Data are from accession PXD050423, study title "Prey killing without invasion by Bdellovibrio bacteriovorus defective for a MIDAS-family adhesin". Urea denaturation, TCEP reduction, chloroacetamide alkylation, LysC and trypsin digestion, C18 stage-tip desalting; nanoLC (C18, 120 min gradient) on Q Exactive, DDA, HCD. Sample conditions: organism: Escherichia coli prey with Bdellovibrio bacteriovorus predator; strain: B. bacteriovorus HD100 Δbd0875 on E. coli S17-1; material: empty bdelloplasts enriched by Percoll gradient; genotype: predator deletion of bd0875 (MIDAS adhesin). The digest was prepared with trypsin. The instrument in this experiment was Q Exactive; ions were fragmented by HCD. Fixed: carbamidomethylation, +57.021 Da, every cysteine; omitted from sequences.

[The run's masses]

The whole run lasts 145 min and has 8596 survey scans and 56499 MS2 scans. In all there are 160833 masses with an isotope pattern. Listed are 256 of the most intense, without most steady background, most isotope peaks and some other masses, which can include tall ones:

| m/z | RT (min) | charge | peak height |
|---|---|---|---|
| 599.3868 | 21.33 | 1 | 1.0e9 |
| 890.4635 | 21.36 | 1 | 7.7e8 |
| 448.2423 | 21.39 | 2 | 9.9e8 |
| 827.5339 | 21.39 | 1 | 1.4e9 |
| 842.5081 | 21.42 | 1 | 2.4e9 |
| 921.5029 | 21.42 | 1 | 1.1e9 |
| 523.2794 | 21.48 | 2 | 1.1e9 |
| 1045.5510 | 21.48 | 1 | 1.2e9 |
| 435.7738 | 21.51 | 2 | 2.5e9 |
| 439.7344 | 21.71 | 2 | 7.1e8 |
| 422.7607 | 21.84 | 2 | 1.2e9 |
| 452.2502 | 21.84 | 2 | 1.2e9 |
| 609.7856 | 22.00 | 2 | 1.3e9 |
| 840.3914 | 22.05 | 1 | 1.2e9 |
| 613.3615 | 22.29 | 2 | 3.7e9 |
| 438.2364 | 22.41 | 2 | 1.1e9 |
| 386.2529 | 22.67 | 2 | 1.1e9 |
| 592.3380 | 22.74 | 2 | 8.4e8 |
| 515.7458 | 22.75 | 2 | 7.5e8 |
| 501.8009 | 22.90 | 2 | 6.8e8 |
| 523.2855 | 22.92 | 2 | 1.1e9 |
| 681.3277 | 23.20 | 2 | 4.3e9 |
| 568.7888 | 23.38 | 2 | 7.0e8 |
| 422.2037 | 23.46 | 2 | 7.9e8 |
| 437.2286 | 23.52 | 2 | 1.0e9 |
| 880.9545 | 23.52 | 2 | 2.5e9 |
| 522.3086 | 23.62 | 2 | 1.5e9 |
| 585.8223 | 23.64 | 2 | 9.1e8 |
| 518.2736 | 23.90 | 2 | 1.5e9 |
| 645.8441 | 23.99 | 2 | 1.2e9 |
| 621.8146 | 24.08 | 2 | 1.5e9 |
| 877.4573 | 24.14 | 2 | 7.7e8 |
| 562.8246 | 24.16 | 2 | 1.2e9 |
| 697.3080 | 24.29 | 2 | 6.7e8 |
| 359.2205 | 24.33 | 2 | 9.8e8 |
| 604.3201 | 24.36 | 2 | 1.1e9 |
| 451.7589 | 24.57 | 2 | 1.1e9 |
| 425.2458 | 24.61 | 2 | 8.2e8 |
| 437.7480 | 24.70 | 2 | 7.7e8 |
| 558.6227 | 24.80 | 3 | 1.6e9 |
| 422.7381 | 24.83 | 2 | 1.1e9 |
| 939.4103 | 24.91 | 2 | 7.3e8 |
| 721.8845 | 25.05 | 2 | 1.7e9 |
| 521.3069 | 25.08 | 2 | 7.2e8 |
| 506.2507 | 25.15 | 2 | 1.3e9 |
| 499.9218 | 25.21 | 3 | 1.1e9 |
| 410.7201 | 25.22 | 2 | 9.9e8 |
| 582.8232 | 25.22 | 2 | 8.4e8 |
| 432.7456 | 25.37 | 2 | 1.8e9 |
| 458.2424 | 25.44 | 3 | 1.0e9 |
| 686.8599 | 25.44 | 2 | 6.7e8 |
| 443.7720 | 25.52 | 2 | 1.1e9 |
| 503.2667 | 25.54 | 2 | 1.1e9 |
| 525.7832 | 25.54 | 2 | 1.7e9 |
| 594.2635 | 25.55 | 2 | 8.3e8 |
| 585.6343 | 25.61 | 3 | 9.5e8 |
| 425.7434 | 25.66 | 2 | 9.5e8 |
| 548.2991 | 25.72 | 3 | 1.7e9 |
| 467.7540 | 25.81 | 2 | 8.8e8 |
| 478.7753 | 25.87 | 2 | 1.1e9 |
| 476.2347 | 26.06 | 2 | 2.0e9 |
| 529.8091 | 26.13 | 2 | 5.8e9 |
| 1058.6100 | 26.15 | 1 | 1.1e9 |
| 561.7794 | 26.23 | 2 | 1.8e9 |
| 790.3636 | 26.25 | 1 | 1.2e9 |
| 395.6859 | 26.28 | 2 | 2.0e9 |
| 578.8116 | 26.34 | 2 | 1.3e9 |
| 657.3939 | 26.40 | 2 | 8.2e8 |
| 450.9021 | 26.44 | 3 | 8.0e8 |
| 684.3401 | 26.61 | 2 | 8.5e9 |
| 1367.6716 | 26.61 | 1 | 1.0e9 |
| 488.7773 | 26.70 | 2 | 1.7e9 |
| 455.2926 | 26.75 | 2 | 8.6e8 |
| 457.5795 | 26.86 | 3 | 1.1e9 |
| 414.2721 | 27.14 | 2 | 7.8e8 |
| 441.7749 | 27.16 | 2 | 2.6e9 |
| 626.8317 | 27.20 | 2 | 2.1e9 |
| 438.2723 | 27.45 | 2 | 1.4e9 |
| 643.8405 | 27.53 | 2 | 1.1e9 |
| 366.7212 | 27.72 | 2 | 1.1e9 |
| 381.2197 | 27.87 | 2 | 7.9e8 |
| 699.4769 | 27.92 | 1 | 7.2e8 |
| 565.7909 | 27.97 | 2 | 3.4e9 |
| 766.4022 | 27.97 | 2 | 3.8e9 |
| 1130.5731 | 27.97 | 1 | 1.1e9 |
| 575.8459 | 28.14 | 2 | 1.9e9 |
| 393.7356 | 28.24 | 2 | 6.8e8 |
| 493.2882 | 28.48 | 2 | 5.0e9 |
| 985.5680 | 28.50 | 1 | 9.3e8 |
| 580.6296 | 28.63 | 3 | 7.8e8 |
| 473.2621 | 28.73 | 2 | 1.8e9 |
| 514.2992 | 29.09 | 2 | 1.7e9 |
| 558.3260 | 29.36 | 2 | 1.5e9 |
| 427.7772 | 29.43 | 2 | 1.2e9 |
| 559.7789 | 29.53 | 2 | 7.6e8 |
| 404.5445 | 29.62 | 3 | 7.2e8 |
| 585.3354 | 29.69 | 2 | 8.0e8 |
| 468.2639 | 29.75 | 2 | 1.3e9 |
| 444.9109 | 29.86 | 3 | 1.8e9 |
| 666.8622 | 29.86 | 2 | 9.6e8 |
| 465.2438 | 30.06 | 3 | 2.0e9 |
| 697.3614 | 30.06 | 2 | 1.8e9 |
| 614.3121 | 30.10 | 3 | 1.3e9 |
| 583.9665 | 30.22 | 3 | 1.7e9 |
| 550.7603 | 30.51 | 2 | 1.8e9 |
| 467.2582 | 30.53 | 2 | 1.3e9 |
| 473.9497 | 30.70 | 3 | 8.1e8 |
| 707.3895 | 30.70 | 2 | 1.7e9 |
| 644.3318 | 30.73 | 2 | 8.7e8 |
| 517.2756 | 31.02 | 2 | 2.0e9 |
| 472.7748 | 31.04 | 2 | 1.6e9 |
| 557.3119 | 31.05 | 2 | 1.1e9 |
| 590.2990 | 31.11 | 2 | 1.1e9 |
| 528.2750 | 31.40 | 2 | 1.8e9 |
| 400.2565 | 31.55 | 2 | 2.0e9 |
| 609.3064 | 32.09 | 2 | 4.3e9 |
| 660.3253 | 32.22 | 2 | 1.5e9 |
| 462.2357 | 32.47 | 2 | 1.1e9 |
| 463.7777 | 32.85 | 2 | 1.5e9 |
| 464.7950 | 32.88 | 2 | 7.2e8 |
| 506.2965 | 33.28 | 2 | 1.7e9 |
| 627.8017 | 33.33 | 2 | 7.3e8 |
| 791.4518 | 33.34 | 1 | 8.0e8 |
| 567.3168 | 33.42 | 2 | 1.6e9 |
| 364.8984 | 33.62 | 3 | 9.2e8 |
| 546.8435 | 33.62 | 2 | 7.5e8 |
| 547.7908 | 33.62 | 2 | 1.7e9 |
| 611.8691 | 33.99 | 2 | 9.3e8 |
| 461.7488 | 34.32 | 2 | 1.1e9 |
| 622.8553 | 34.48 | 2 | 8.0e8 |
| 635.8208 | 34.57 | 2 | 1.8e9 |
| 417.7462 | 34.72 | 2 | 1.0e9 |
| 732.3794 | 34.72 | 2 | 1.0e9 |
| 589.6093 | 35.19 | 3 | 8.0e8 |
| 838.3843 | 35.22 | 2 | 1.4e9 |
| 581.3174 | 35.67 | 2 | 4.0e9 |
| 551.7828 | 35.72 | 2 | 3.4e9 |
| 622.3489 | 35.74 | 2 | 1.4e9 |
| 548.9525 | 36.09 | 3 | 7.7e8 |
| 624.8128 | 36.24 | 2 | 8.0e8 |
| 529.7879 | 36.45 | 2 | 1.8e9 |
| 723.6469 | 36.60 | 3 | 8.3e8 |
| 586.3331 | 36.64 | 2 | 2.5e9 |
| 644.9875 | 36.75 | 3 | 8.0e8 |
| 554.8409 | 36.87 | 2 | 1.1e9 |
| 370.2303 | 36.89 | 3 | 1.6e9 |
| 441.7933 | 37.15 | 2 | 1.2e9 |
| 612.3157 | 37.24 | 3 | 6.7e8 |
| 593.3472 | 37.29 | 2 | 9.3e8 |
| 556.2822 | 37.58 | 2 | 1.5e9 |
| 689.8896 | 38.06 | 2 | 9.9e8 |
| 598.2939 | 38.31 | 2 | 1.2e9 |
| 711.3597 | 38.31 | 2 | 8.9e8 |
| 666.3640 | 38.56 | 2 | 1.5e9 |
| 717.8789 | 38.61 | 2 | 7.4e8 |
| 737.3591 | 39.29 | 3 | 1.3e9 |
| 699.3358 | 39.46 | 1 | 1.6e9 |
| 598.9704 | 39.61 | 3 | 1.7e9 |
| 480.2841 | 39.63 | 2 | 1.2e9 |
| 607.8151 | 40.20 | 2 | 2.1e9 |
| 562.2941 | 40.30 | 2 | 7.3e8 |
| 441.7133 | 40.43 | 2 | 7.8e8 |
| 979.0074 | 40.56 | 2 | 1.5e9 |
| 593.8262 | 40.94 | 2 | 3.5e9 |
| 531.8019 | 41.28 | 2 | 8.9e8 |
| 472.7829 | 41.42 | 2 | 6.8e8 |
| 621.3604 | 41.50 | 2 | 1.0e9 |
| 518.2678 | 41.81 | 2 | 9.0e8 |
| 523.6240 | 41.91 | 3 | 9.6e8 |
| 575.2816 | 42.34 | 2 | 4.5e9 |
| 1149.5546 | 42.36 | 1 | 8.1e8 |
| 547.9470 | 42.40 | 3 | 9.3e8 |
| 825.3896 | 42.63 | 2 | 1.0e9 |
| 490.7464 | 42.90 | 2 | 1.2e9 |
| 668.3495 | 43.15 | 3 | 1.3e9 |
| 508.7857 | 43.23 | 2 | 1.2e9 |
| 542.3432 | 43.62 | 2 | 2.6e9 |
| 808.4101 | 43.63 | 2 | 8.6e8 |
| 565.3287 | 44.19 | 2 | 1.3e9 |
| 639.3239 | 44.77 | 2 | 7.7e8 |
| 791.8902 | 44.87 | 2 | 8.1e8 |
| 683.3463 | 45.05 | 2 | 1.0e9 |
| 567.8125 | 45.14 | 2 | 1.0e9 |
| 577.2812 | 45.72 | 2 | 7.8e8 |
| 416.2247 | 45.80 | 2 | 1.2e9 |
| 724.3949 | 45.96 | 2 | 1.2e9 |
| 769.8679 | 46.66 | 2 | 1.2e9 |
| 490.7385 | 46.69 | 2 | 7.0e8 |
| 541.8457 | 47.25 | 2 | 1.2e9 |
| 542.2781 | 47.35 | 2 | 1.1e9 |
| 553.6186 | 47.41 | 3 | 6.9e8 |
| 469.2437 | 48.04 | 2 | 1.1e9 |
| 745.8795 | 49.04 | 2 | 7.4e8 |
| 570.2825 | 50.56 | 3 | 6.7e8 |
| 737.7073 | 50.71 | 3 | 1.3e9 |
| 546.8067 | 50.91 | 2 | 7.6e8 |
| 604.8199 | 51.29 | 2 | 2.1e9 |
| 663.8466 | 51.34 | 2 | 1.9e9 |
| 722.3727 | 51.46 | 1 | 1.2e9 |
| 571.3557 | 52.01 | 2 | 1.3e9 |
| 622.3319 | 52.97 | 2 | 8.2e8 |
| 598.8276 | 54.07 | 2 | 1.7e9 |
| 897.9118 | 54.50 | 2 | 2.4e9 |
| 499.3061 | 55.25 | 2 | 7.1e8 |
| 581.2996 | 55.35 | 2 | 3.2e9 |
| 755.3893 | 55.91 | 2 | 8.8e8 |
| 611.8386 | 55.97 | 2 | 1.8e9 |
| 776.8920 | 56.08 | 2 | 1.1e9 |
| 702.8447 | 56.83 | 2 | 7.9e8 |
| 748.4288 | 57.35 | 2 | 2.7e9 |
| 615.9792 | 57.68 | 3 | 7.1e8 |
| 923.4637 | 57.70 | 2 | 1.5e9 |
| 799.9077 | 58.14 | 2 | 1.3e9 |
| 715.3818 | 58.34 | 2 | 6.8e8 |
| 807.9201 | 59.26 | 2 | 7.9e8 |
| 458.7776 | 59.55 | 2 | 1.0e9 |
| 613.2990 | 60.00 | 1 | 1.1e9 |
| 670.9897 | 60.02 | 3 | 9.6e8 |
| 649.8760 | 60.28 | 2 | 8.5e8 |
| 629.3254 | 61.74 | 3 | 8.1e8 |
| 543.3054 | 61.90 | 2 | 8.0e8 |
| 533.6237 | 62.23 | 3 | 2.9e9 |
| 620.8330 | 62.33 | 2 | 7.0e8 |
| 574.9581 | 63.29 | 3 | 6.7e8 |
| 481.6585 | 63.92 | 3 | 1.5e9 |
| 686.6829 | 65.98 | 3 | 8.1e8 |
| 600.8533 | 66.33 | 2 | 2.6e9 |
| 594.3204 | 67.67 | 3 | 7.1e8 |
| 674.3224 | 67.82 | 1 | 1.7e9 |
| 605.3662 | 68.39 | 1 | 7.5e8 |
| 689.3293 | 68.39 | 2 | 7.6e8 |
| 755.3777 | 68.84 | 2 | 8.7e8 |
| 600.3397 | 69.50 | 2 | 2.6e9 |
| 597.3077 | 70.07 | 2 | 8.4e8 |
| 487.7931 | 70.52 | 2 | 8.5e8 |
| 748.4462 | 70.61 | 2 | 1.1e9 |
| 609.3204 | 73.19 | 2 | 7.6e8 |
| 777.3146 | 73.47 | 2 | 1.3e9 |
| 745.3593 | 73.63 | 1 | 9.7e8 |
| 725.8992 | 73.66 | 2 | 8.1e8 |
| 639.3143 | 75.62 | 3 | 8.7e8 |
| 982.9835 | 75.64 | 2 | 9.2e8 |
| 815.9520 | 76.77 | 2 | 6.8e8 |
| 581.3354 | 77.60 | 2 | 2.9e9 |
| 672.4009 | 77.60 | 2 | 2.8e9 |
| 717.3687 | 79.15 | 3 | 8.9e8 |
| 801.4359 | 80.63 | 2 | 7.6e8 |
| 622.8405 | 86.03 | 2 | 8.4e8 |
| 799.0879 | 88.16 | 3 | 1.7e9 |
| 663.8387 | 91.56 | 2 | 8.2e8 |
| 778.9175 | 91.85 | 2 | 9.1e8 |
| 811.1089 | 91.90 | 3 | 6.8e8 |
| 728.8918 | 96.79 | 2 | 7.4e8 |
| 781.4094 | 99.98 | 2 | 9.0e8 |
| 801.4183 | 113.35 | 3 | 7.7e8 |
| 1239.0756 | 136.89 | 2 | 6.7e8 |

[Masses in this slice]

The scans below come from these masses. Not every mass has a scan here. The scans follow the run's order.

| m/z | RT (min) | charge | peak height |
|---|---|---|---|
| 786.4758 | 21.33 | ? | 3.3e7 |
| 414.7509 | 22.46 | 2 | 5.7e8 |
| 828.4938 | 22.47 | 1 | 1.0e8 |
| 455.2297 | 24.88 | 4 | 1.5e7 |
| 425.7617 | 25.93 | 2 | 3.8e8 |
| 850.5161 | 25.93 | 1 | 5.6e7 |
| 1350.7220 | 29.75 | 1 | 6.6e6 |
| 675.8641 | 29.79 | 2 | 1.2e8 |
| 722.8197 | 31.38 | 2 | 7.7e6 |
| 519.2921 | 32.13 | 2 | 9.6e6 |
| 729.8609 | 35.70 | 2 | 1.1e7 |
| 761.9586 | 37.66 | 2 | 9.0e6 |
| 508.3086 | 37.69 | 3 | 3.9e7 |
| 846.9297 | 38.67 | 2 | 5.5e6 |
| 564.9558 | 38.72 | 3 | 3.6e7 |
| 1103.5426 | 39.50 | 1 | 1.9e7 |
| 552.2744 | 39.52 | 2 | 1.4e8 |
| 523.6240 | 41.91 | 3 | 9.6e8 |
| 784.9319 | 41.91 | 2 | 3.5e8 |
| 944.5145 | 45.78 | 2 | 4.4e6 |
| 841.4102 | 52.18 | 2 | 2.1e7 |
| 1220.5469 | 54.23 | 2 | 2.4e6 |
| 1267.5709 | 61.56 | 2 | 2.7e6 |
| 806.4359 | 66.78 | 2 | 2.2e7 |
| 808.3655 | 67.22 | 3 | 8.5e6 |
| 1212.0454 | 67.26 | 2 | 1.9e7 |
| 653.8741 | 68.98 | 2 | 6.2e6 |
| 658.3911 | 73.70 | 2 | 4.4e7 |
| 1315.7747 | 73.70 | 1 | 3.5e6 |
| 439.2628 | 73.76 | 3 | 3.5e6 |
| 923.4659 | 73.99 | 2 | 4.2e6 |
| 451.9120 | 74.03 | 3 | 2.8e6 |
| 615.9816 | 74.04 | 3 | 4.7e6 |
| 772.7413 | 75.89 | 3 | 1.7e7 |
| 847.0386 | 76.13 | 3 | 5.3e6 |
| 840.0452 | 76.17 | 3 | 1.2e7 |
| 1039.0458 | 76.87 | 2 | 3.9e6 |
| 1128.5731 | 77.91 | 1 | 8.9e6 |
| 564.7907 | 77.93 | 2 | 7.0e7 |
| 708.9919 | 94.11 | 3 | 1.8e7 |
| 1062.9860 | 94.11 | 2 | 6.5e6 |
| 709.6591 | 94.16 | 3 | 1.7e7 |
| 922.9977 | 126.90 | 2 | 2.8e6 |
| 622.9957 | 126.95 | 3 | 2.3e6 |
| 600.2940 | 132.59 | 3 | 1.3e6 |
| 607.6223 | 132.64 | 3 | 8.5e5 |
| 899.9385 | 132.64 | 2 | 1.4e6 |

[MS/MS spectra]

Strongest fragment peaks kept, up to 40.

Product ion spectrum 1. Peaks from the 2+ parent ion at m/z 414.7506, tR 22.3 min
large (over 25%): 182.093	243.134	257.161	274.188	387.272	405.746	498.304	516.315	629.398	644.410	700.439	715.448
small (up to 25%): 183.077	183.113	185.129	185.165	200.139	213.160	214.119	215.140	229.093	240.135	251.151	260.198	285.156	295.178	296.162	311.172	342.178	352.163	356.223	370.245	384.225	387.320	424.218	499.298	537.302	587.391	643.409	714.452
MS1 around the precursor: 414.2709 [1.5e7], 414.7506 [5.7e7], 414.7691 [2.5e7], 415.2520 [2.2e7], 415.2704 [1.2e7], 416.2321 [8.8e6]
Identified fragments: {"274.19": "y2+", "387.27": "y3+", "516.32": "y4+", "629.40": "y5+", "700.44": "y6+", "257.16": "y2-NH3+", "370.25": "y3-NH3+", "498.30": "y4-H2O+", "182.09": "b2-H2O+", "183.08": "b2-NH3+", "295.18": "b3-H2O+", "296.16": "b3-NH3+", "424.22": "b4-H2O+", "537.30": "b5-H2O+", "405.75": "parent-H2O++", "185.13": "internal-AL", "185.17": "internal-LV-CO", "213.16": "internal-LV", "215.14": "internal-LE-CO", "243.13": "internal-LE"}
ID: QALELVR
Match probability: 99%

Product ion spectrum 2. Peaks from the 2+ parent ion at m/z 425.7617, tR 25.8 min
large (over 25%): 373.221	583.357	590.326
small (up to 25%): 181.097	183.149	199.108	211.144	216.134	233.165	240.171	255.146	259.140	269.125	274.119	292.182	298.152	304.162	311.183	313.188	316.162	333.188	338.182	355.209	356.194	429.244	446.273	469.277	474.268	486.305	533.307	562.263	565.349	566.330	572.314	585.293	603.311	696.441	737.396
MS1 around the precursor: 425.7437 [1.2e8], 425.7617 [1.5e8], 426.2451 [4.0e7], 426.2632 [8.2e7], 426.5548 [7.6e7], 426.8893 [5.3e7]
Identified fragments: {"373.22": "y3+", "486.31": "y4+", "583.36": "y5+", "292.18": "y5++", "696.44": "y6+", "259.14": "y2-NH3+", "355.21": "y3-H2O+", "356.19": "y3-NH3+", "469.28": "y4-NH3+", "565.35": "y5-H2O+", "566.33": "y5-NH3+", "240.17": "a3+", "181.10": "internal-PT-H2O", "183.15": "internal-PI-CO", "199.11": "internal-PT", "211.14": "internal-PI"}
ID: GPIPLPTR
Match probability: 99%
Another precursor seems to contribute: LFGSIGTR, 2+, precursor 425.74. Ions: y3+ 333.19, y4+ 446.27, y5+ 533.31, y6+ 590.33, y7+ 737.40

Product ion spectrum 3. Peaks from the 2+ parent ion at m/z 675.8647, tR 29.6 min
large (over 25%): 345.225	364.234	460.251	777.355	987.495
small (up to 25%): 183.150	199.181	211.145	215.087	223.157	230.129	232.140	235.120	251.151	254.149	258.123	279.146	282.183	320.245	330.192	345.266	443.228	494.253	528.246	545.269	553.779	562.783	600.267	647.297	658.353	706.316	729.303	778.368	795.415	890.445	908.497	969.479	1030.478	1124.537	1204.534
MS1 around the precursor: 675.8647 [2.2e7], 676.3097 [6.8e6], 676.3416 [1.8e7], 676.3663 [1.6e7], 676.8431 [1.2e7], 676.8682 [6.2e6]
Identified fragments: {"232.14": "y2+", "345.23": "y3+", "460.25": "b4+", "658.35": "b6+", "443.23": "b4-NH3+"}
ID: LKAM[Oxidation]TPANYIGR
Match probability: 90%

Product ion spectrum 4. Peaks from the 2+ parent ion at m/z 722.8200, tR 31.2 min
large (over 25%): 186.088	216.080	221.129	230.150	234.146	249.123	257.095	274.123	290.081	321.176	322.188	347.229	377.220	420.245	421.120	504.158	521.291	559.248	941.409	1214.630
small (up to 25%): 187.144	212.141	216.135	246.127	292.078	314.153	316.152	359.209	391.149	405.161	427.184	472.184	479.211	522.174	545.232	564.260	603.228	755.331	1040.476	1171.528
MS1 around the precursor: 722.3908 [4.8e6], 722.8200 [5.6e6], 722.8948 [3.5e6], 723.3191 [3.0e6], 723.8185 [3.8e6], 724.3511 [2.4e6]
Identified fragments: {"234.15": "y2+", "321.18": "y3+", "420.25": "y4+", "521.29": "y5+", "941.41": "y8+", "1040.48": "y9+", "1171.53": "y10+", "274.12": "b2+", "405.16": "b3+", "216.14": "y2-H2O+", "246.13": "a2+", "391.15": "internal-CMV", "421.12": "internal-CEM"}
ID: LCMVCEMTVSSK
Match probability: 99%

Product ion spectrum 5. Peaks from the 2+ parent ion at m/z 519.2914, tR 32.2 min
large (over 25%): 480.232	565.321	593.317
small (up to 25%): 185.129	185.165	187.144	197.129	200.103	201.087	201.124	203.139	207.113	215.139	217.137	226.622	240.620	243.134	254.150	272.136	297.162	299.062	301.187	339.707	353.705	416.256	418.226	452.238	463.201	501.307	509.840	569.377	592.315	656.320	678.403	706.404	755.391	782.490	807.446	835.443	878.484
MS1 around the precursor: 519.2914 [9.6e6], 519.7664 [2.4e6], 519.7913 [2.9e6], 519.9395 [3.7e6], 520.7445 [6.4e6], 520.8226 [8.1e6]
Identified fragments: {"203.14": "y2+", "272.14": "b2+", "480.23": "b4+", "240.62": "b4++", "593.32": "b5+", "297.16": "b5++", "706.40": "b6+", "353.71": "b6++", "835.44": "b7+", "418.23": "b7++", "185.13": "y2-H2O+", "463.20": "b4-NH3+", "452.24": "a4+", "565.32": "a5+", "678.40": "a6+", "807.45": "a7+", "201.09": "internal-EA", "215.14": "internal-LE-CO", "243.13": "internal-LE"}
ID: DRAHILEAL
Match probability: 95%

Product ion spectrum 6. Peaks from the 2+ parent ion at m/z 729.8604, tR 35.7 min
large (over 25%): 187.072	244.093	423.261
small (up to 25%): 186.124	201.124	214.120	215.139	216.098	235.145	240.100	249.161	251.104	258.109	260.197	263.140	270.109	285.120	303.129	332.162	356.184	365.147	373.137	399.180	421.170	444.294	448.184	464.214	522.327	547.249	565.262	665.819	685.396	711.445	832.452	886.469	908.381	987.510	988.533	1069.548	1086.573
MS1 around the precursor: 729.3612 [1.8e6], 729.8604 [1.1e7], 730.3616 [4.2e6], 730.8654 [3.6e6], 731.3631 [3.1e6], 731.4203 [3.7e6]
Identified fragments: {"260.20": "y2+", "423.26": "y3+", "522.33": "y4+", "685.40": "y5+", "886.47": "y7+", "987.51": "y8+", "187.07": "b2+", "244.09": "b3+", "373.14": "b4+", "1069.55": "y9-NH3+", "216.10": "a3+", "201.12": "internal-VT", "235.15": "internal-YV-CO", "240.10": "internal-AGE-H2O", "251.10": "internal-SY", "258.11": "internal-AGE", "263.14": "internal-YV", "285.12": "internal-TNS-H2O", "303.13": "internal-TNS", "365.15": "internal-NSY", "464.21": "internal-NSYV"}
ID: DAGEVTNSYVYIK
Match probability: 99%

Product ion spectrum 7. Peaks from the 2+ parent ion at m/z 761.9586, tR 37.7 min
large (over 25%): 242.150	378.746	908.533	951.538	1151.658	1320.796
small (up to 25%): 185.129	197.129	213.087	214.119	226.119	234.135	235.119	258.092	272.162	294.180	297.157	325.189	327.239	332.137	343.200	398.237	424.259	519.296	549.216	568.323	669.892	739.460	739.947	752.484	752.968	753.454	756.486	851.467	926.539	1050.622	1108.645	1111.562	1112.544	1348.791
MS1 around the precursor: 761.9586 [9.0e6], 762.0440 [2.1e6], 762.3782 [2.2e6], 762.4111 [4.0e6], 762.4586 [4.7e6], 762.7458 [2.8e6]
Identified fragments: {"756.49": "y6+", "669.89": "y12++", "185.13": "b2+", "242.15": "b3+", "1348.79": "b13+", "739.46": "y6-NH3+", "951.54": "y8-NH3+", "1151.66": "y10-NH3+", "1320.80": "a13+", "197.13": "internal-VP", "213.09": "internal-PD", "214.12": "internal-VN", "272.16": "internal-GIT", "343.20": "internal-AGIT"}
ID: LAGITVPDRVNVIR
Match probability: 90%

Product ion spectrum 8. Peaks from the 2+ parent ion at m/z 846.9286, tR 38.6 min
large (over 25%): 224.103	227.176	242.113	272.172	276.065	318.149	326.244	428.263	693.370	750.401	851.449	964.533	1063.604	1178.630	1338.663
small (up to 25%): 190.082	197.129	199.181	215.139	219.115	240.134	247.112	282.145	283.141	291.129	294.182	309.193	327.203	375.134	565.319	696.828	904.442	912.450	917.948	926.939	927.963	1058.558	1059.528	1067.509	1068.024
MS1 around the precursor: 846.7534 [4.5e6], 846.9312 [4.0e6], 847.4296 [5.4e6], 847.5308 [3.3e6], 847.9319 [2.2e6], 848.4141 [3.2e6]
Identified fragments: {"272.17": "y2+", "428.26": "y4+", "565.32": "y5+", "750.40": "y8+", "851.45": "y9+", "964.53": "y10+", "1063.60": "y11+", "1178.63": "y12+", "1338.66": "y13+", "242.11": "b3+", "224.10": "b3-H2O+", "197.13": "internal-VP", "215.14": "internal-LT", "276.07": "internal-CD", "375.13": "internal-CDV"}
ID: GPSICDVLTGGAHGVPR
Match probability: 99%

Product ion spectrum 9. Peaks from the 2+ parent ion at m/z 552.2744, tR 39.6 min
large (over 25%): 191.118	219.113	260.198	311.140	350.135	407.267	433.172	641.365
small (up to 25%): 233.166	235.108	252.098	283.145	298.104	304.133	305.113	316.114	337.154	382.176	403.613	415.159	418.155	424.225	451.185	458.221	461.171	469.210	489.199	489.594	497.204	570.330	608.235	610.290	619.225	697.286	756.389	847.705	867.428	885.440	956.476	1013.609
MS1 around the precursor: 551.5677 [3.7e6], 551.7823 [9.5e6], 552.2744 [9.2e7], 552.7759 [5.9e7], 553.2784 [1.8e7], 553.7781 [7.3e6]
Identified fragments: {"260.20": "y2+", "407.27": "y3+", "570.33": "y4+", "641.37": "y5+", "756.39": "y6+", "885.44": "y7+", "956.48": "y8+", "219.11": "b2+", "697.29": "b6+", "867.43": "y7-H2O+", "191.12": "a2+", "235.11": "internal-AY", "283.15": "internal-YF-CO", "298.10": "internal-AEN[Deamidated]-H2O", "311.14": "internal-YF", "316.11": "internal-AEN[Deamidated]", "350.14": "internal-N[Deamidated]AY", "382.18": "internal-AYF", "424.23": "internal-YFI", "497.20": "internal-N[Deamidated]AYF"}
ID: FAEN[Deamidated]AYFIK
Match probability: 99%

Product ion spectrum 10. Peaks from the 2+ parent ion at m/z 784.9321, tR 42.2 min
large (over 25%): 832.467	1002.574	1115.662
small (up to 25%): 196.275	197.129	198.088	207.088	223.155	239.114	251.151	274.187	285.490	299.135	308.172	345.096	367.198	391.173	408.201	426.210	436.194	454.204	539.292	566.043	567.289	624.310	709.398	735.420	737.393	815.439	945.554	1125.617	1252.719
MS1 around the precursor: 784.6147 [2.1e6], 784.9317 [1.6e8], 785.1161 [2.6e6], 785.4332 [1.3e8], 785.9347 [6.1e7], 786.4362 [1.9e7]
Identified fragments: {"274.19": "y2+", "735.42": "y6+", "832.47": "y7+", "945.55": "y8+", "1002.57": "y9+", "1115.66": "y10+", "1252.72": "y11+", "454.20": "b5+", "567.29": "b6+", "624.31": "b7+", "737.39": "b8+", "815.44": "y7-NH3+", "198.09": "b3-H2O+", "299.14": "b4-H2O+", "436.19": "b5-H2O+", "426.21": "a5+", "539.29": "a6+", "709.40": "a8+", "197.13": "internal-PV", "223.16": "internal-HL-CO", "239.11": "internal-TH", "251.15": "internal-HL", "308.17": "internal-HLG"}
ID: GGTTHLGLPVFNTVR
Match probability: 99%

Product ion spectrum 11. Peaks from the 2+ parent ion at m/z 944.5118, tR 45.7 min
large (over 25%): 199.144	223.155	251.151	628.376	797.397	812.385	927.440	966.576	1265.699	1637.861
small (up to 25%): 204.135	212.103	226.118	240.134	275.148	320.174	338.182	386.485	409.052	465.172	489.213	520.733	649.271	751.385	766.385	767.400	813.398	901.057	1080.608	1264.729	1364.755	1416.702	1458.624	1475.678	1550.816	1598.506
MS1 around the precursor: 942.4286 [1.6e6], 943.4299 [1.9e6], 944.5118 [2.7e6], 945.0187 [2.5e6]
Identified fragments: {"628.38": "y6+", "966.58": "y9+", "1080.61": "y10+", "1265.70": "y12+", "1364.76": "y13+", "1550.82": "y14+", "1637.86": "y15+", "251.15": "b2+", "338.18": "b3+", "767.40": "y14-NH3++", "320.17": "b3-H2O+", "223.16": "a2+", "212.10": "internal-NP", "226.12": "internal-PQ", "240.13": "internal-PAA"}
ID: HLSWVGQNPQLPAATLR
Match probability: 90%

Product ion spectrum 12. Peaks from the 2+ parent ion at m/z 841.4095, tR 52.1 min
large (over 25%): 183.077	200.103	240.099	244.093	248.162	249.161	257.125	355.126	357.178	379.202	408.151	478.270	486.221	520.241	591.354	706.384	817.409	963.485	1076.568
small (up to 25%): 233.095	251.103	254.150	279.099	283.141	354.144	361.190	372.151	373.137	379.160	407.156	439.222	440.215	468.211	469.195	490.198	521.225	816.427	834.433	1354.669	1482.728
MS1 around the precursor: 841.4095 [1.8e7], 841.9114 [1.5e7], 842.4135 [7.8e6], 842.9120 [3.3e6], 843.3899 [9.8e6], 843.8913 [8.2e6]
Identified fragments: {"248.16": "y2+", "379.20": "y3+", "478.27": "y4+", "591.35": "y5+", "706.38": "y6+", "834.43": "y7+", "963.49": "y8+", "1076.57": "y9+", "1354.67": "y11+", "1482.73": "y13+", "200.10": "b2+", "257.13": "b3+", "361.19": "y3-H2O+", "816.43": "y7-H2O+", "817.41": "y7-NH3+", "183.08": "b2-NH3+", "240.10": "b3-NH3+", "233.10": "internal-MT", "244.09": "internal-QD", "251.10": "internal-DY-CO", "279.10": "internal-DY", "355.13": "internal-EQD-H2O", "357.18": "internal-QDL", "372.15": "internal-QGAD", "373.14": "internal-EQD", "407.16": "internal-GADY", "486.22": "internal-LEQD", "521.23": "internal-DYLE"}
ID: AQGADYLEQDLVMTK
Match probability: 99%

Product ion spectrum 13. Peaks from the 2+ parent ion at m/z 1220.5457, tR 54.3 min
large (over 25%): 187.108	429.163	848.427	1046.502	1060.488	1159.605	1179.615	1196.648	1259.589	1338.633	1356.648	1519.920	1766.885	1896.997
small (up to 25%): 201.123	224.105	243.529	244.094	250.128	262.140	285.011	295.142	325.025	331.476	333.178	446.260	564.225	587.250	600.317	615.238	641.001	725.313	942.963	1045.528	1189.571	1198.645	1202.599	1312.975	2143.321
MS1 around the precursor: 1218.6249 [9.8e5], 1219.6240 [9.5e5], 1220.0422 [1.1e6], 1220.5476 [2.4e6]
Identified fragments: {"262.14": "y2+", "333.18": "y3+", "446.26": "y4+", "848.43": "y7+", "1060.49": "y9+", "1259.59": "y12+", "1356.65": "y13+", "1338.63": "y13-H2O+", "429.16": "internal-PDTD", "615.24": "internal-PDTDW"}
ID: GQEGM[Oxidation]TFSTQPAGAPDTDWLADK via the M+1 peak
Match probability: 90%

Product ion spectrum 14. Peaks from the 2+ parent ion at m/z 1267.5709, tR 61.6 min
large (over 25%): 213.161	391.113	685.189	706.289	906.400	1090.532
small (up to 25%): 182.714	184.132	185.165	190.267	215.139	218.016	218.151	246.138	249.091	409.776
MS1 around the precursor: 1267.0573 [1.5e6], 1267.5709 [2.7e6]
Identified fragments: {"218.15": "y2+", "706.29": "y6+", "906.40": "y8+", "213.16": "b2+", "185.17": "a2+", "249.09": "internal-M[Oxidation]T"}
ID: LVMSCM[Oxidation]TPASDGTFISIDDEEAK via the M+1 peak
Match probability: 40%
Not ruled out: LVM[Oxidation]SCMTPASDGTFISIDDEEAK via the M+1 peak [15%]

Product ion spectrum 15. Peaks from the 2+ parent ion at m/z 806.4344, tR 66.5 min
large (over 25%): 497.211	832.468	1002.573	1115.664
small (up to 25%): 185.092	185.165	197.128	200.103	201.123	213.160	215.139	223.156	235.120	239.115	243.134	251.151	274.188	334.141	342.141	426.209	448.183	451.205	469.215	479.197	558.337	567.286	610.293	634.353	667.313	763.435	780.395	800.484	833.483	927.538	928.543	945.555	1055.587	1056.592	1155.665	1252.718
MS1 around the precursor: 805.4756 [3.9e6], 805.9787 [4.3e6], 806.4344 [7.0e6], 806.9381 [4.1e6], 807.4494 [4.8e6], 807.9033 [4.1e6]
Identified fragments: {"274.19": "y2+", "832.47": "y7+", "945.56": "y8+", "1002.57": "y9+", "1115.66": "y10+", "558.34": "y10++", "1252.72": "y11+", "497.21": "b5+", "610.29": "b6+", "667.31": "b7+", "780.40": "b8+", "927.54": "y8-H2O+", "342.14": "b4-H2O+", "479.20": "b5-H2O+", "469.22": "a5+", "197.13": "internal-PV", "201.12": "internal-TV", "223.16": "internal-HL-CO", "239.12": "internal-TH", "251.15": "internal-HL"}
ID: [Carbamyl]-GGTTHLGLPVFNTVR
Match probability: 30%

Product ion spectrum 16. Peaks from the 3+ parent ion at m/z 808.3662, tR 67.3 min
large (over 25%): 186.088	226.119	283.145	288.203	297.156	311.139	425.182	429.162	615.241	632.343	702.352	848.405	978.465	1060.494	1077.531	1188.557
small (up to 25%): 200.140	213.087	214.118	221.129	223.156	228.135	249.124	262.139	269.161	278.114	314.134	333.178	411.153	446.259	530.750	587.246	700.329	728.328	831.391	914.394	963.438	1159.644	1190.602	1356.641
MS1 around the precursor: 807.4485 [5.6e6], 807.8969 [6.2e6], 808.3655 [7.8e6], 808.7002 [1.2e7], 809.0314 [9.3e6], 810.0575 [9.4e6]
Identified fragments: {"262.14": "y2+", "333.18": "y3+", "446.26": "y4+", "632.34": "y5+", "848.41": "y7+", "963.44": "y8+", "1060.49": "y9+", "530.75": "y9++", "1188.56": "y11+", "1356.64": "y13+", "186.09": "b2+", "831.39": "y7-NH3+", "226.12": "internal-PAG", "297.16": "internal-QPA", "314.13": "internal-PDT", "429.16": "internal-PDTD", "615.24": "internal-PDTDW", "728.33": "internal-PDTDWL"}
ID: GQEGMTFSTQPAGAPDTDWLADK
Match probability: 90%

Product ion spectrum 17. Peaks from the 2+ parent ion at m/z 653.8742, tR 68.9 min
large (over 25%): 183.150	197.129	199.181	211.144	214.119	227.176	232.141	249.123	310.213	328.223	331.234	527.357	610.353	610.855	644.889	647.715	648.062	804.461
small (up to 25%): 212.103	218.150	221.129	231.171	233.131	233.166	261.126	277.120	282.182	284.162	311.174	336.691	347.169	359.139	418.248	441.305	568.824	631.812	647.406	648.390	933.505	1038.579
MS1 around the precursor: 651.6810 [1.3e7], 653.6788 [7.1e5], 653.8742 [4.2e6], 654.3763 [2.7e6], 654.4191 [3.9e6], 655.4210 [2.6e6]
Identified fragments: {"218.15": "y2+", "331.23": "y3+", "527.36": "y5+", "804.46": "y8+", "933.51": "y9+", "227.18": "b2+", "199.18": "a2+", "310.21": "internal-PVL"}
ID: LLFEGGYPVLAK
Match probability: 99%

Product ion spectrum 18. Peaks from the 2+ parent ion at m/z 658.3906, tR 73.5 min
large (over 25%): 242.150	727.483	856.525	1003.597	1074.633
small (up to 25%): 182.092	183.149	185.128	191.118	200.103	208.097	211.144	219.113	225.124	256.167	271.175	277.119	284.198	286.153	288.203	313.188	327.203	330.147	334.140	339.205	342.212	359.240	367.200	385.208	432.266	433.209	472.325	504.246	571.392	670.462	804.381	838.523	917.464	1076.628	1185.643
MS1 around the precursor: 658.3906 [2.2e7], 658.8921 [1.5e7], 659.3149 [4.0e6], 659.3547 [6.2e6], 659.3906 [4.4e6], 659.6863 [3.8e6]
Identified fragments: {"288.20": "y2+", "359.24": "y3+", "472.33": "y4+", "571.39": "y5+", "670.46": "y6+", "727.48": "y7+", "856.53": "y8+", "1003.60": "y9+", "1074.63": "y10+", "242.15": "b2+", "313.19": "b3+", "271.18": "y2-NH3+", "342.21": "y3-NH3+", "838.52": "y8-H2O+", "225.12": "b2-NH3+", "185.13": "internal-IA", "191.12": "internal-AF-CO", "200.10": "internal-QA", "219.11": "internal-AF", "256.17": "internal-GVV", "277.12": "internal-FE", "284.20": "internal-VIA", "334.14": "internal-FEG", "385.21": "internal-EGVV", "433.21": "internal-FEGV"}
ID: LQAFEGVVIAIR
Match probability: 99%

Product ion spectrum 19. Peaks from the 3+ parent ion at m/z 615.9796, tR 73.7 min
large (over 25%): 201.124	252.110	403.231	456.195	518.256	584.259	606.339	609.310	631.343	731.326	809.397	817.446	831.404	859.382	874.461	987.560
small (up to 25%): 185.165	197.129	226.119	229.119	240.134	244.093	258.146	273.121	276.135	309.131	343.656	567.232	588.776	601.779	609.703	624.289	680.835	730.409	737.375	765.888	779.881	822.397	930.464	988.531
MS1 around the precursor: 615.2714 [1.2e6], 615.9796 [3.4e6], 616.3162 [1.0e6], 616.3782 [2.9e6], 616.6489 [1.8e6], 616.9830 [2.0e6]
Identified fragments: {"403.23": "y3+", "518.26": "y4+", "631.34": "y5+", "730.41": "y6+", "817.45": "y7+", "874.46": "y8+", "987.56": "y9+", "252.11": "b2+", "309.13": "b3+", "456.20": "b4+", "584.26": "b5+", "731.33": "b6+", "859.38": "b7+", "273.12": "y2-NH3+", "567.23": "b5-NH3+", "201.12": "internal-ID-CO", "229.12": "internal-ID", "240.13": "internal-LGS-H2O", "258.15": "internal-LGS", "276.14": "internal-FQ"}
ID: NHGFQFQLGSVIDIDR
Match probability: 99%

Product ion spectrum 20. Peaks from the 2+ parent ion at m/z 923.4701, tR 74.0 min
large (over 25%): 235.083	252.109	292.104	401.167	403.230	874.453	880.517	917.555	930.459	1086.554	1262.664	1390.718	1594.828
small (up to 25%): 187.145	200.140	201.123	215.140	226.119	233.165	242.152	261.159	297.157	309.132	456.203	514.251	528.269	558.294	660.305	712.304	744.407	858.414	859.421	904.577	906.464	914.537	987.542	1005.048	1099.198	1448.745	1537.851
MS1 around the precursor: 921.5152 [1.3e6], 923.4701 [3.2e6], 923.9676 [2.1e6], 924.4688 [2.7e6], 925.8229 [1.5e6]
Same neutral mass as scan 19, in a different charge state and at about the same time. Recurring here: that scan's b2+, b3+, b4+, y3+, y8+ and y9+.
Identified fragments: {"403.23": "y3+", "874.45": "y8+", "987.54": "y9+", "1262.66": "y11+", "1390.72": "y12+", "1594.83": "y14+", "252.11": "b2+", "309.13": "b3+", "456.20": "b4+", "235.08": "b2-NH3+", "292.10": "b3-NH3+", "242.15": "internal-QL"}
ID: NHGFQFQLGSVIDIDR
Match probability: 90%

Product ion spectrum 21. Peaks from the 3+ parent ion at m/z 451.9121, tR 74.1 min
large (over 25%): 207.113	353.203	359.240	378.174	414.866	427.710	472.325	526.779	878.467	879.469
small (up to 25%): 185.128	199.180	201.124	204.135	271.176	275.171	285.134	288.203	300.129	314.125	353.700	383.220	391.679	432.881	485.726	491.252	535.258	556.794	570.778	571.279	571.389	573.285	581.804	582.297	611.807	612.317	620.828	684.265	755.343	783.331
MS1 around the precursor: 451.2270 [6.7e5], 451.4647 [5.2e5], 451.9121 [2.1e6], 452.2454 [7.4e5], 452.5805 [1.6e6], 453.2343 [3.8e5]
Against scan 18, the neutral mass is about 37.95 Da heavier. Shared peaks include that scan's y2+, y3+, y4+ and y5+.
Identified fragments: {"288.20": "y2+", "359.24": "y3+", "472.33": "y4+", "571.39": "y5+", "556.79": "y10++", "620.83": "y11++", "684.27": "b6+", "783.33": "b7+", "271.18": "y2-NH3+", "611.81": "y11-H2O++", "612.32": "y11-NH3++", "755.34": "a7+"}
ID: LQAFEGVVIAIR and a calcium ion in place of two protons (+37.947 Da), position not fixed by the fragments
Match probability: 90%

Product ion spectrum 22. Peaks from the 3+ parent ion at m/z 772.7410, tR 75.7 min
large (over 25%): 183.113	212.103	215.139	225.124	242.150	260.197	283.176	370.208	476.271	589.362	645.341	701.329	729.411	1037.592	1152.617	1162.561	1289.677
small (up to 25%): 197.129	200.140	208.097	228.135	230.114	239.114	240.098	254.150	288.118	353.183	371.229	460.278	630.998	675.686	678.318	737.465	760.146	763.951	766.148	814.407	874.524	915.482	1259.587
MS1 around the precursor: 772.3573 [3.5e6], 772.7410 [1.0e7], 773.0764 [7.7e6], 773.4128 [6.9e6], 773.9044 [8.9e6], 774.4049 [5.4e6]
Identified fragments: {"260.20": "y2+", "476.27": "y4+", "589.36": "y5+", "874.52": "y8+", "1037.59": "y9+", "1152.62": "y10+", "1289.68": "y11+", "645.34": "y11++", "242.15": "b2+", "370.21": "b3+", "371.23": "y3-H2O+", "225.12": "b2-NH3+", "353.18": "b3-NH3+", "200.14": "internal-QV-CO", "228.14": "internal-QV", "288.12": "internal-TGE"}
ID: LQQVGTTGEIHDYTALISELK
Match probability: 90%

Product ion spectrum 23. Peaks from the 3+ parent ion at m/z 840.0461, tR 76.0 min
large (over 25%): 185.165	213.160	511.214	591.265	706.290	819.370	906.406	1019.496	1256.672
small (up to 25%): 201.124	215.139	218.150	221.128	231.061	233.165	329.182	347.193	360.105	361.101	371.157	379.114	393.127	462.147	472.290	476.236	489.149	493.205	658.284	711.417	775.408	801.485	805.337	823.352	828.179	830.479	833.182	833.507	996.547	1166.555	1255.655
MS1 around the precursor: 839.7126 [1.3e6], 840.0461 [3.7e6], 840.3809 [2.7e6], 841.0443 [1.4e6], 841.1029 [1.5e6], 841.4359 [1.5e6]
Identified fragments: {"218.15": "y2+", "347.19": "y3+", "476.24": "y4+", "706.29": "y6+", "819.37": "y7+", "906.41": "y8+", "1019.50": "y9+", "1166.56": "y10+", "213.16": "b2+", "591.27": "b5+", "823.35": "b7+", "201.12": "y2-NH3+", "329.18": "y3-H2O+", "805.34": "b7-H2O+", "185.17": "a2+", "231.06": "internal-DD", "360.11": "internal-DDE", "361.10": "internal-MSC-H2O", "371.16": "internal-PASD", "379.11": "internal-MSC", "393.13": "internal-CMT", "489.15": "internal-DDEE"}
ID: LVMSCMTPASDGTFISIDDEEAK via the M+1 peak
Match probability: 99%

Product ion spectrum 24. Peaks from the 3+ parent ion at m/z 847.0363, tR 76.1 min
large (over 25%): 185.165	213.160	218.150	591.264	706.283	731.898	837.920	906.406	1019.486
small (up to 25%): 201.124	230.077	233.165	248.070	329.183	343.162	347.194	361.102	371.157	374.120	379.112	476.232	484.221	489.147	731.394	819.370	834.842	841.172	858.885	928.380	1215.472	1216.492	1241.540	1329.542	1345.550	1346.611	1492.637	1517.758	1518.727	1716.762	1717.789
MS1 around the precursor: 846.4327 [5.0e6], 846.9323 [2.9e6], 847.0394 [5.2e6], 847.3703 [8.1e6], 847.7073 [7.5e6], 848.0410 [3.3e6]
Identified fragments: {"218.15": "y2+", "347.19": "y3+", "476.23": "y4+", "706.28": "y6+", "819.37": "y7+", "906.41": "y8+", "1019.49": "y9+", "1716.76": "y16+", "858.89": "y16++", "213.16": "b2+", "591.26": "b5+", "1215.47": "b11+", "201.12": "y2-NH3+", "329.18": "y3-H2O+", "185.17": "a2+", "248.07": "internal-SC", "361.10": "internal-MSC-H2O", "374.12": "internal-DEE", "379.11": "internal-MSC", "489.15": "internal-DDEE"}
ID: LVMSCMTPASDGTFISIDDEEAK with a sodium ion in place of a proton (+21.982 Da); the site is not settled
Match probability: 90%

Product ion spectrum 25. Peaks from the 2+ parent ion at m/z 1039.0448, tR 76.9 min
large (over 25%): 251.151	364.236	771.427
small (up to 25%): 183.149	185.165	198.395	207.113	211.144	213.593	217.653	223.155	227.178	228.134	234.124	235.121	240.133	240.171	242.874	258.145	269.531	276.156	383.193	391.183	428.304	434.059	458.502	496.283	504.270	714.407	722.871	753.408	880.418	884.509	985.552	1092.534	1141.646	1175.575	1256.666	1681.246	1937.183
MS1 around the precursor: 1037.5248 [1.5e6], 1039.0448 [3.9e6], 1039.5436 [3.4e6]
Identified fragments: {"276.16": "y2+", "391.18": "y3+", "504.27": "y4+", "714.41": "y6+", "771.43": "y7+", "884.51": "y8+", "985.55": "y9+", "1141.65": "y11+", "1256.67": "y12+", "251.15": "b2+", "364.24": "b3+", "1092.53": "b11+", "258.15": "y2-H2O+", "753.41": "y7-H2O+", "1175.58": "b12-H2O+", "223.16": "a2+", "183.15": "internal-PL-CO", "211.14": "internal-PL", "227.18": "internal-LI"}
ID: LHIGDGLDN[Deamidated]GVTIGPLIDEK
Match probability: 90%

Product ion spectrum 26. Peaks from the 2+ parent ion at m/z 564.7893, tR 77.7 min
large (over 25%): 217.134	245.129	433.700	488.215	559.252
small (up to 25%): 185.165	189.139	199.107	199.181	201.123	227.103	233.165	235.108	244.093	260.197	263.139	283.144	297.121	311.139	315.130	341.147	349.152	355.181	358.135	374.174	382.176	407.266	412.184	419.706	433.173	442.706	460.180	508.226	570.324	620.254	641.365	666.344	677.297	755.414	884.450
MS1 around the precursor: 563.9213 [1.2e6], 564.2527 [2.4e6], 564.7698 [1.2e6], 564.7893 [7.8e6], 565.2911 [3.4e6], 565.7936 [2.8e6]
Relative to scan 9, this peptide measures about 25.03 Da heavier. The peaks in common include that scan's y2+, y3+, y4+ and y5+.
Identified fragments: {"260.20": "y2+", "407.27": "y3+", "570.32": "y4+", "641.37": "y5+", "755.41": "y6+", "884.45": "y7+", "245.13": "b2+", "374.17": "b3+", "488.22": "b4+", "559.25": "b5+", "217.13": "a2+", "235.11": "internal-AY", "244.09": "internal-EN", "283.14": "internal-YF-CO", "297.12": "internal-AEN-H2O", "311.14": "internal-YF", "315.13": "internal-AEN", "349.15": "internal-NAY", "382.18": "internal-AYF"}
ID: [Delta:H(2)C(2)]-FAENAYFIK
Match probability: 90%

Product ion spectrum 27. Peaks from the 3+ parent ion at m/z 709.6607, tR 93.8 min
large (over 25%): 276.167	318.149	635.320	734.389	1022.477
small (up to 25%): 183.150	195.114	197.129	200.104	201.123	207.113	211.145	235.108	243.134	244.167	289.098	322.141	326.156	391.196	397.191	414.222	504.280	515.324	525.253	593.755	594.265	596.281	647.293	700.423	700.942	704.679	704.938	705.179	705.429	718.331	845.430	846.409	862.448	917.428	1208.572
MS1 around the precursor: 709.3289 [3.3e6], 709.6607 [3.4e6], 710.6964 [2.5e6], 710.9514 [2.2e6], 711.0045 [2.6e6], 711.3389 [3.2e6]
Identified fragments: {"276.17": "y2+", "391.20": "y3+", "504.28": "y4+", "635.32": "y5+", "734.39": "y6+", "862.45": "y7+", "1022.48": "y8+", "1208.57": "y9+", "235.11": "b2+", "322.14": "b3+", "647.29": "b6+", "718.33": "b7+", "917.43": "b9+", "845.43": "y7-NH3+", "207.11": "a2+", "195.11": "internal-PP", "200.10": "internal-AQ", "289.10": "internal-CQ", "326.16": "internal-PPM", "397.19": "internal-PPMA", "525.25": "internal-PPMAQ"}
ID: YASPPMAQAWCQVMLDTR via the M+2 peak
Match probability: 98%

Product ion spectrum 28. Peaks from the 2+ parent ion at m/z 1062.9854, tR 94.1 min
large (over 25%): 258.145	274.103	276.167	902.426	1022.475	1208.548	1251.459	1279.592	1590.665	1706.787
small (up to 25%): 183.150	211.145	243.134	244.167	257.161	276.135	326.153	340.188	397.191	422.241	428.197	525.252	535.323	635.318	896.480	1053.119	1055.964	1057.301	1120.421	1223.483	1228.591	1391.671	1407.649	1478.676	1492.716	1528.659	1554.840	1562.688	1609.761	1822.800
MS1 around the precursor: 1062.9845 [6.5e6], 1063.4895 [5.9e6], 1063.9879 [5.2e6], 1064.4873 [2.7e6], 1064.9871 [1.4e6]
Identified fragments: {"276.17": "y2+", "635.32": "y5+", "1022.48": "y8+", "1208.55": "y9+", "1279.59": "y10+", "1407.65": "y11+", "1478.68": "y12+", "1706.79": "y14+", "902.43": "y15++", "326.15": "internal-PPM", "397.19": "internal-PPMA", "428.20": "internal-PMAQ", "525.25": "internal-PPMAQ"}
ID: YASPPMAQAWCQVMLDTR
Match probability: 99%

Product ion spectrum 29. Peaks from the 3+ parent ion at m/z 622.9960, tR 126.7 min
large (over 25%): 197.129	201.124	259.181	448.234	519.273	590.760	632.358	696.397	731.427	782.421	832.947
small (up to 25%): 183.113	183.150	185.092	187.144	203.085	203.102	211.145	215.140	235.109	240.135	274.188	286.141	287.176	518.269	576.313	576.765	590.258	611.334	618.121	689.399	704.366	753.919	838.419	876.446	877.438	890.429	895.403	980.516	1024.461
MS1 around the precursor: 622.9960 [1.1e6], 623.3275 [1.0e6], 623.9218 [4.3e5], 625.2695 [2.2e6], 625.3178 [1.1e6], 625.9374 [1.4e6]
Identified fragments: none made
ID: not identified

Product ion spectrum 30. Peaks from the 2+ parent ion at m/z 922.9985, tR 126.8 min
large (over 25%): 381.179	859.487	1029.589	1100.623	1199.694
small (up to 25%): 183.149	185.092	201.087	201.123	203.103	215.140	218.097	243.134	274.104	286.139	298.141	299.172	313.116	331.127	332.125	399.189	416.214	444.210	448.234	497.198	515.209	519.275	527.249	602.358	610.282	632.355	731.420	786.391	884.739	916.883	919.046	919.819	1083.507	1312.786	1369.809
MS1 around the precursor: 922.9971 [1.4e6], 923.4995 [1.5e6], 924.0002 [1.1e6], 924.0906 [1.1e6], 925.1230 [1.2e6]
Identified fragments: {"448.23": "y4+", "519.28": "y5+", "632.36": "y6+", "731.42": "y7+", "859.49": "y8+", "1029.59": "y10+", "1100.62": "y11+", "1199.69": "y12+", "1312.79": "y13+", "1369.81": "y14+", "203.10": "b2+", "185.09": "b2-H2O+", "286.14": "b3-H2O+", "515.21": "b6-H2O+", "274.10": "internal-TGD", "299.17": "internal-GLQ", "331.13": "internal-TGDG"}
ID: TTTGDGIVAGLQVLAAMAR
Match probability: 99%

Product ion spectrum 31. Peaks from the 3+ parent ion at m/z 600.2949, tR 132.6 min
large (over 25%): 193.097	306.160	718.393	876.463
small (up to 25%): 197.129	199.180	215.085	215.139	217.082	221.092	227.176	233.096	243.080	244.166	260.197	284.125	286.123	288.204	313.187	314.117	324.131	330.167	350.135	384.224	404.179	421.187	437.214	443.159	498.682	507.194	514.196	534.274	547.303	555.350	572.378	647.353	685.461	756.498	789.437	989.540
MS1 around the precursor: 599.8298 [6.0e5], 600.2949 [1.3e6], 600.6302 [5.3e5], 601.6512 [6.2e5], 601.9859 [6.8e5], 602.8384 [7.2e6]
Identified fragments: {"306.16": "y2+", "421.19": "y3+", "534.27": "y4+", "647.35": "y5+", "718.39": "y6+", "789.44": "y7+", "876.46": "y8+", "989.54": "y9+", "221.09": "b2+", "350.14": "b3+", "193.10": "a2+", "199.18": "internal-LL-CO", "217.08": "internal-SE", "227.18": "internal-LL", "330.17": "internal-SEL"}
ID: GYEMSELLSAALLDMR
Match probability: 99%

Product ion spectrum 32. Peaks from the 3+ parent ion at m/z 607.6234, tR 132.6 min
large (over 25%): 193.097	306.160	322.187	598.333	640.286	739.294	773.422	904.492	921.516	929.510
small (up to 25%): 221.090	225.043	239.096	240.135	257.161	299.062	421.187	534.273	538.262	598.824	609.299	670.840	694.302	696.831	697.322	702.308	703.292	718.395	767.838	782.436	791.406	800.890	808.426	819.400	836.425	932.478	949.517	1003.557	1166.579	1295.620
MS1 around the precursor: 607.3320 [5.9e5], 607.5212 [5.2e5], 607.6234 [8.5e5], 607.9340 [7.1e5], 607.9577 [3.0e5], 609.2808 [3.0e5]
Identified fragments: {"306.16": "y2+", "421.19": "y3+", "534.27": "y4+", "718.40": "y6+", "670.84": "y12++", "800.89": "y14++", "221.09": "b2+", "193.10": "a2+"}
ID: GYEMSELLSAALLDMR, carrying a sodium ion in place of a proton (+21.982 Da) at an undetermined site
Match probability: 40%

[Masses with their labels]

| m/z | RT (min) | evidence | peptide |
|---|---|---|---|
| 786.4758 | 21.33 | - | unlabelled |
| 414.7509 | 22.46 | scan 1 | QALELVR |
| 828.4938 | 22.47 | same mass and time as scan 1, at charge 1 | QALELVR |
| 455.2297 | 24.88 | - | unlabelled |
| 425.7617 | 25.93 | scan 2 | GPIPLPTR |
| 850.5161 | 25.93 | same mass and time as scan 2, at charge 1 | GPIPLPTR |
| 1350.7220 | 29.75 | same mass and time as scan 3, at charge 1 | LKAM[Oxidation]TPANYIGR |
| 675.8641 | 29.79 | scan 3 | LKAM[Oxidation]TPANYIGR |
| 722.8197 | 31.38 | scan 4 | LCMVCEMTVSSK |
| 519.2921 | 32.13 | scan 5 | DRAHILEAL |
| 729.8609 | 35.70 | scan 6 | DAGEVTNSYVYIK |
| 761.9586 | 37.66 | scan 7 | LAGITVPDRVNVIR |
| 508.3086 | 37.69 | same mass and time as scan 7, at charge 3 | LAGITVPDRVNVIR |
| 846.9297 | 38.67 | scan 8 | GPSICDVLTGGAHGVPR |
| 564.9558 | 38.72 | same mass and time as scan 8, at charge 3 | GPSICDVLTGGAHGVPR |
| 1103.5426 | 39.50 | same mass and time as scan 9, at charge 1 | FAEN[Deamidated]AYFIK |
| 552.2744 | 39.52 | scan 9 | FAEN[Deamidated]AYFIK |
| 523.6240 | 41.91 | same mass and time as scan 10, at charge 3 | GGTTHLGLPVFNTVR |
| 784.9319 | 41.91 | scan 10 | GGTTHLGLPVFNTVR |
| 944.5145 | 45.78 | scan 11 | HLSWVGQNPQLPAATLR |
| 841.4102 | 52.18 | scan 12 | AQGADYLEQDLVMTK |
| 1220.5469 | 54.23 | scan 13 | GQEGM[Oxidation]TFSTQPAGAPDTDWLADK via the M+1 peak |
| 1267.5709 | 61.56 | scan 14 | LVMSCM[Oxidation]TPASDGTFISIDDEEAK via the M+1 peak (only a guess) |
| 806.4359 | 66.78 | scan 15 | [Carbamyl]-GGTTHLGLPVFNTVR (only a guess) |
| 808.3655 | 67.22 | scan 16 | GQEGMTFSTQPAGAPDTDWLADK |
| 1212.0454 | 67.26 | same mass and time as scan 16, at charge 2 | GQEGMTFSTQPAGAPDTDWLADK |
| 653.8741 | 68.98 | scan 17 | LLFEGGYPVLAK |
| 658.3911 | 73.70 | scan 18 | LQAFEGVVIAIR |
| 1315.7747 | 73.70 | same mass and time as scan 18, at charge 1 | LQAFEGVVIAIR |
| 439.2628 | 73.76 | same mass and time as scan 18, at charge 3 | LQAFEGVVIAIR |
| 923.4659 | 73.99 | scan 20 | NHGFQFQLGSVIDIDR |
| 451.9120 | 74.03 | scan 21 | LQAFEGVVIAIR, carrying a calcium ion in place of two protons (+37.947 Da) at an undetermined site |
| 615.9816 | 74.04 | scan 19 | NHGFQFQLGSVIDIDR |
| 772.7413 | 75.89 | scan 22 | LQQVGTTGEIHDYTALISELK |
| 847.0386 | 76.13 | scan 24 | LVMSCMTPASDGTFISIDDEEAK with a sodium ion in place of a proton (+21.982 Da); the site is not settled |
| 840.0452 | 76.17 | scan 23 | LVMSCMTPASDGTFISIDDEEAK via the M+1 peak |
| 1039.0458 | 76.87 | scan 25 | LHIGDGLDN[Deamidated]GVTIGPLIDEK |
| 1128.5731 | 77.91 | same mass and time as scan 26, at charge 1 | [Delta:H(2)C(2)]-FAENAYFIK |
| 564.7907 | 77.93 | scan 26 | [Delta:H(2)C(2)]-FAENAYFIK |
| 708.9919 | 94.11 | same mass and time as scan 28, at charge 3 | YASPPMAQAWCQVMLDTR |
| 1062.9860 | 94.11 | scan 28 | YASPPMAQAWCQVMLDTR |
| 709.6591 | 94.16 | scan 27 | YASPPMAQAWCQVMLDTR via the M+2 peak |
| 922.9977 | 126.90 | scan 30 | TTTGDGIVAGLQVLAAMAR |
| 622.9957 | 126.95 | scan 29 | unlabelled |
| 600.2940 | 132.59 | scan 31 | GYEMSELLSAALLDMR |
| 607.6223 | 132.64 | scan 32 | GYEMSELLSAALLDMR plus a sodium ion in place of a proton (+21.982 Da), site not determined (only a guess) |
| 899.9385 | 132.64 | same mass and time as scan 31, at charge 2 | GYEMSELLSAALLDMR |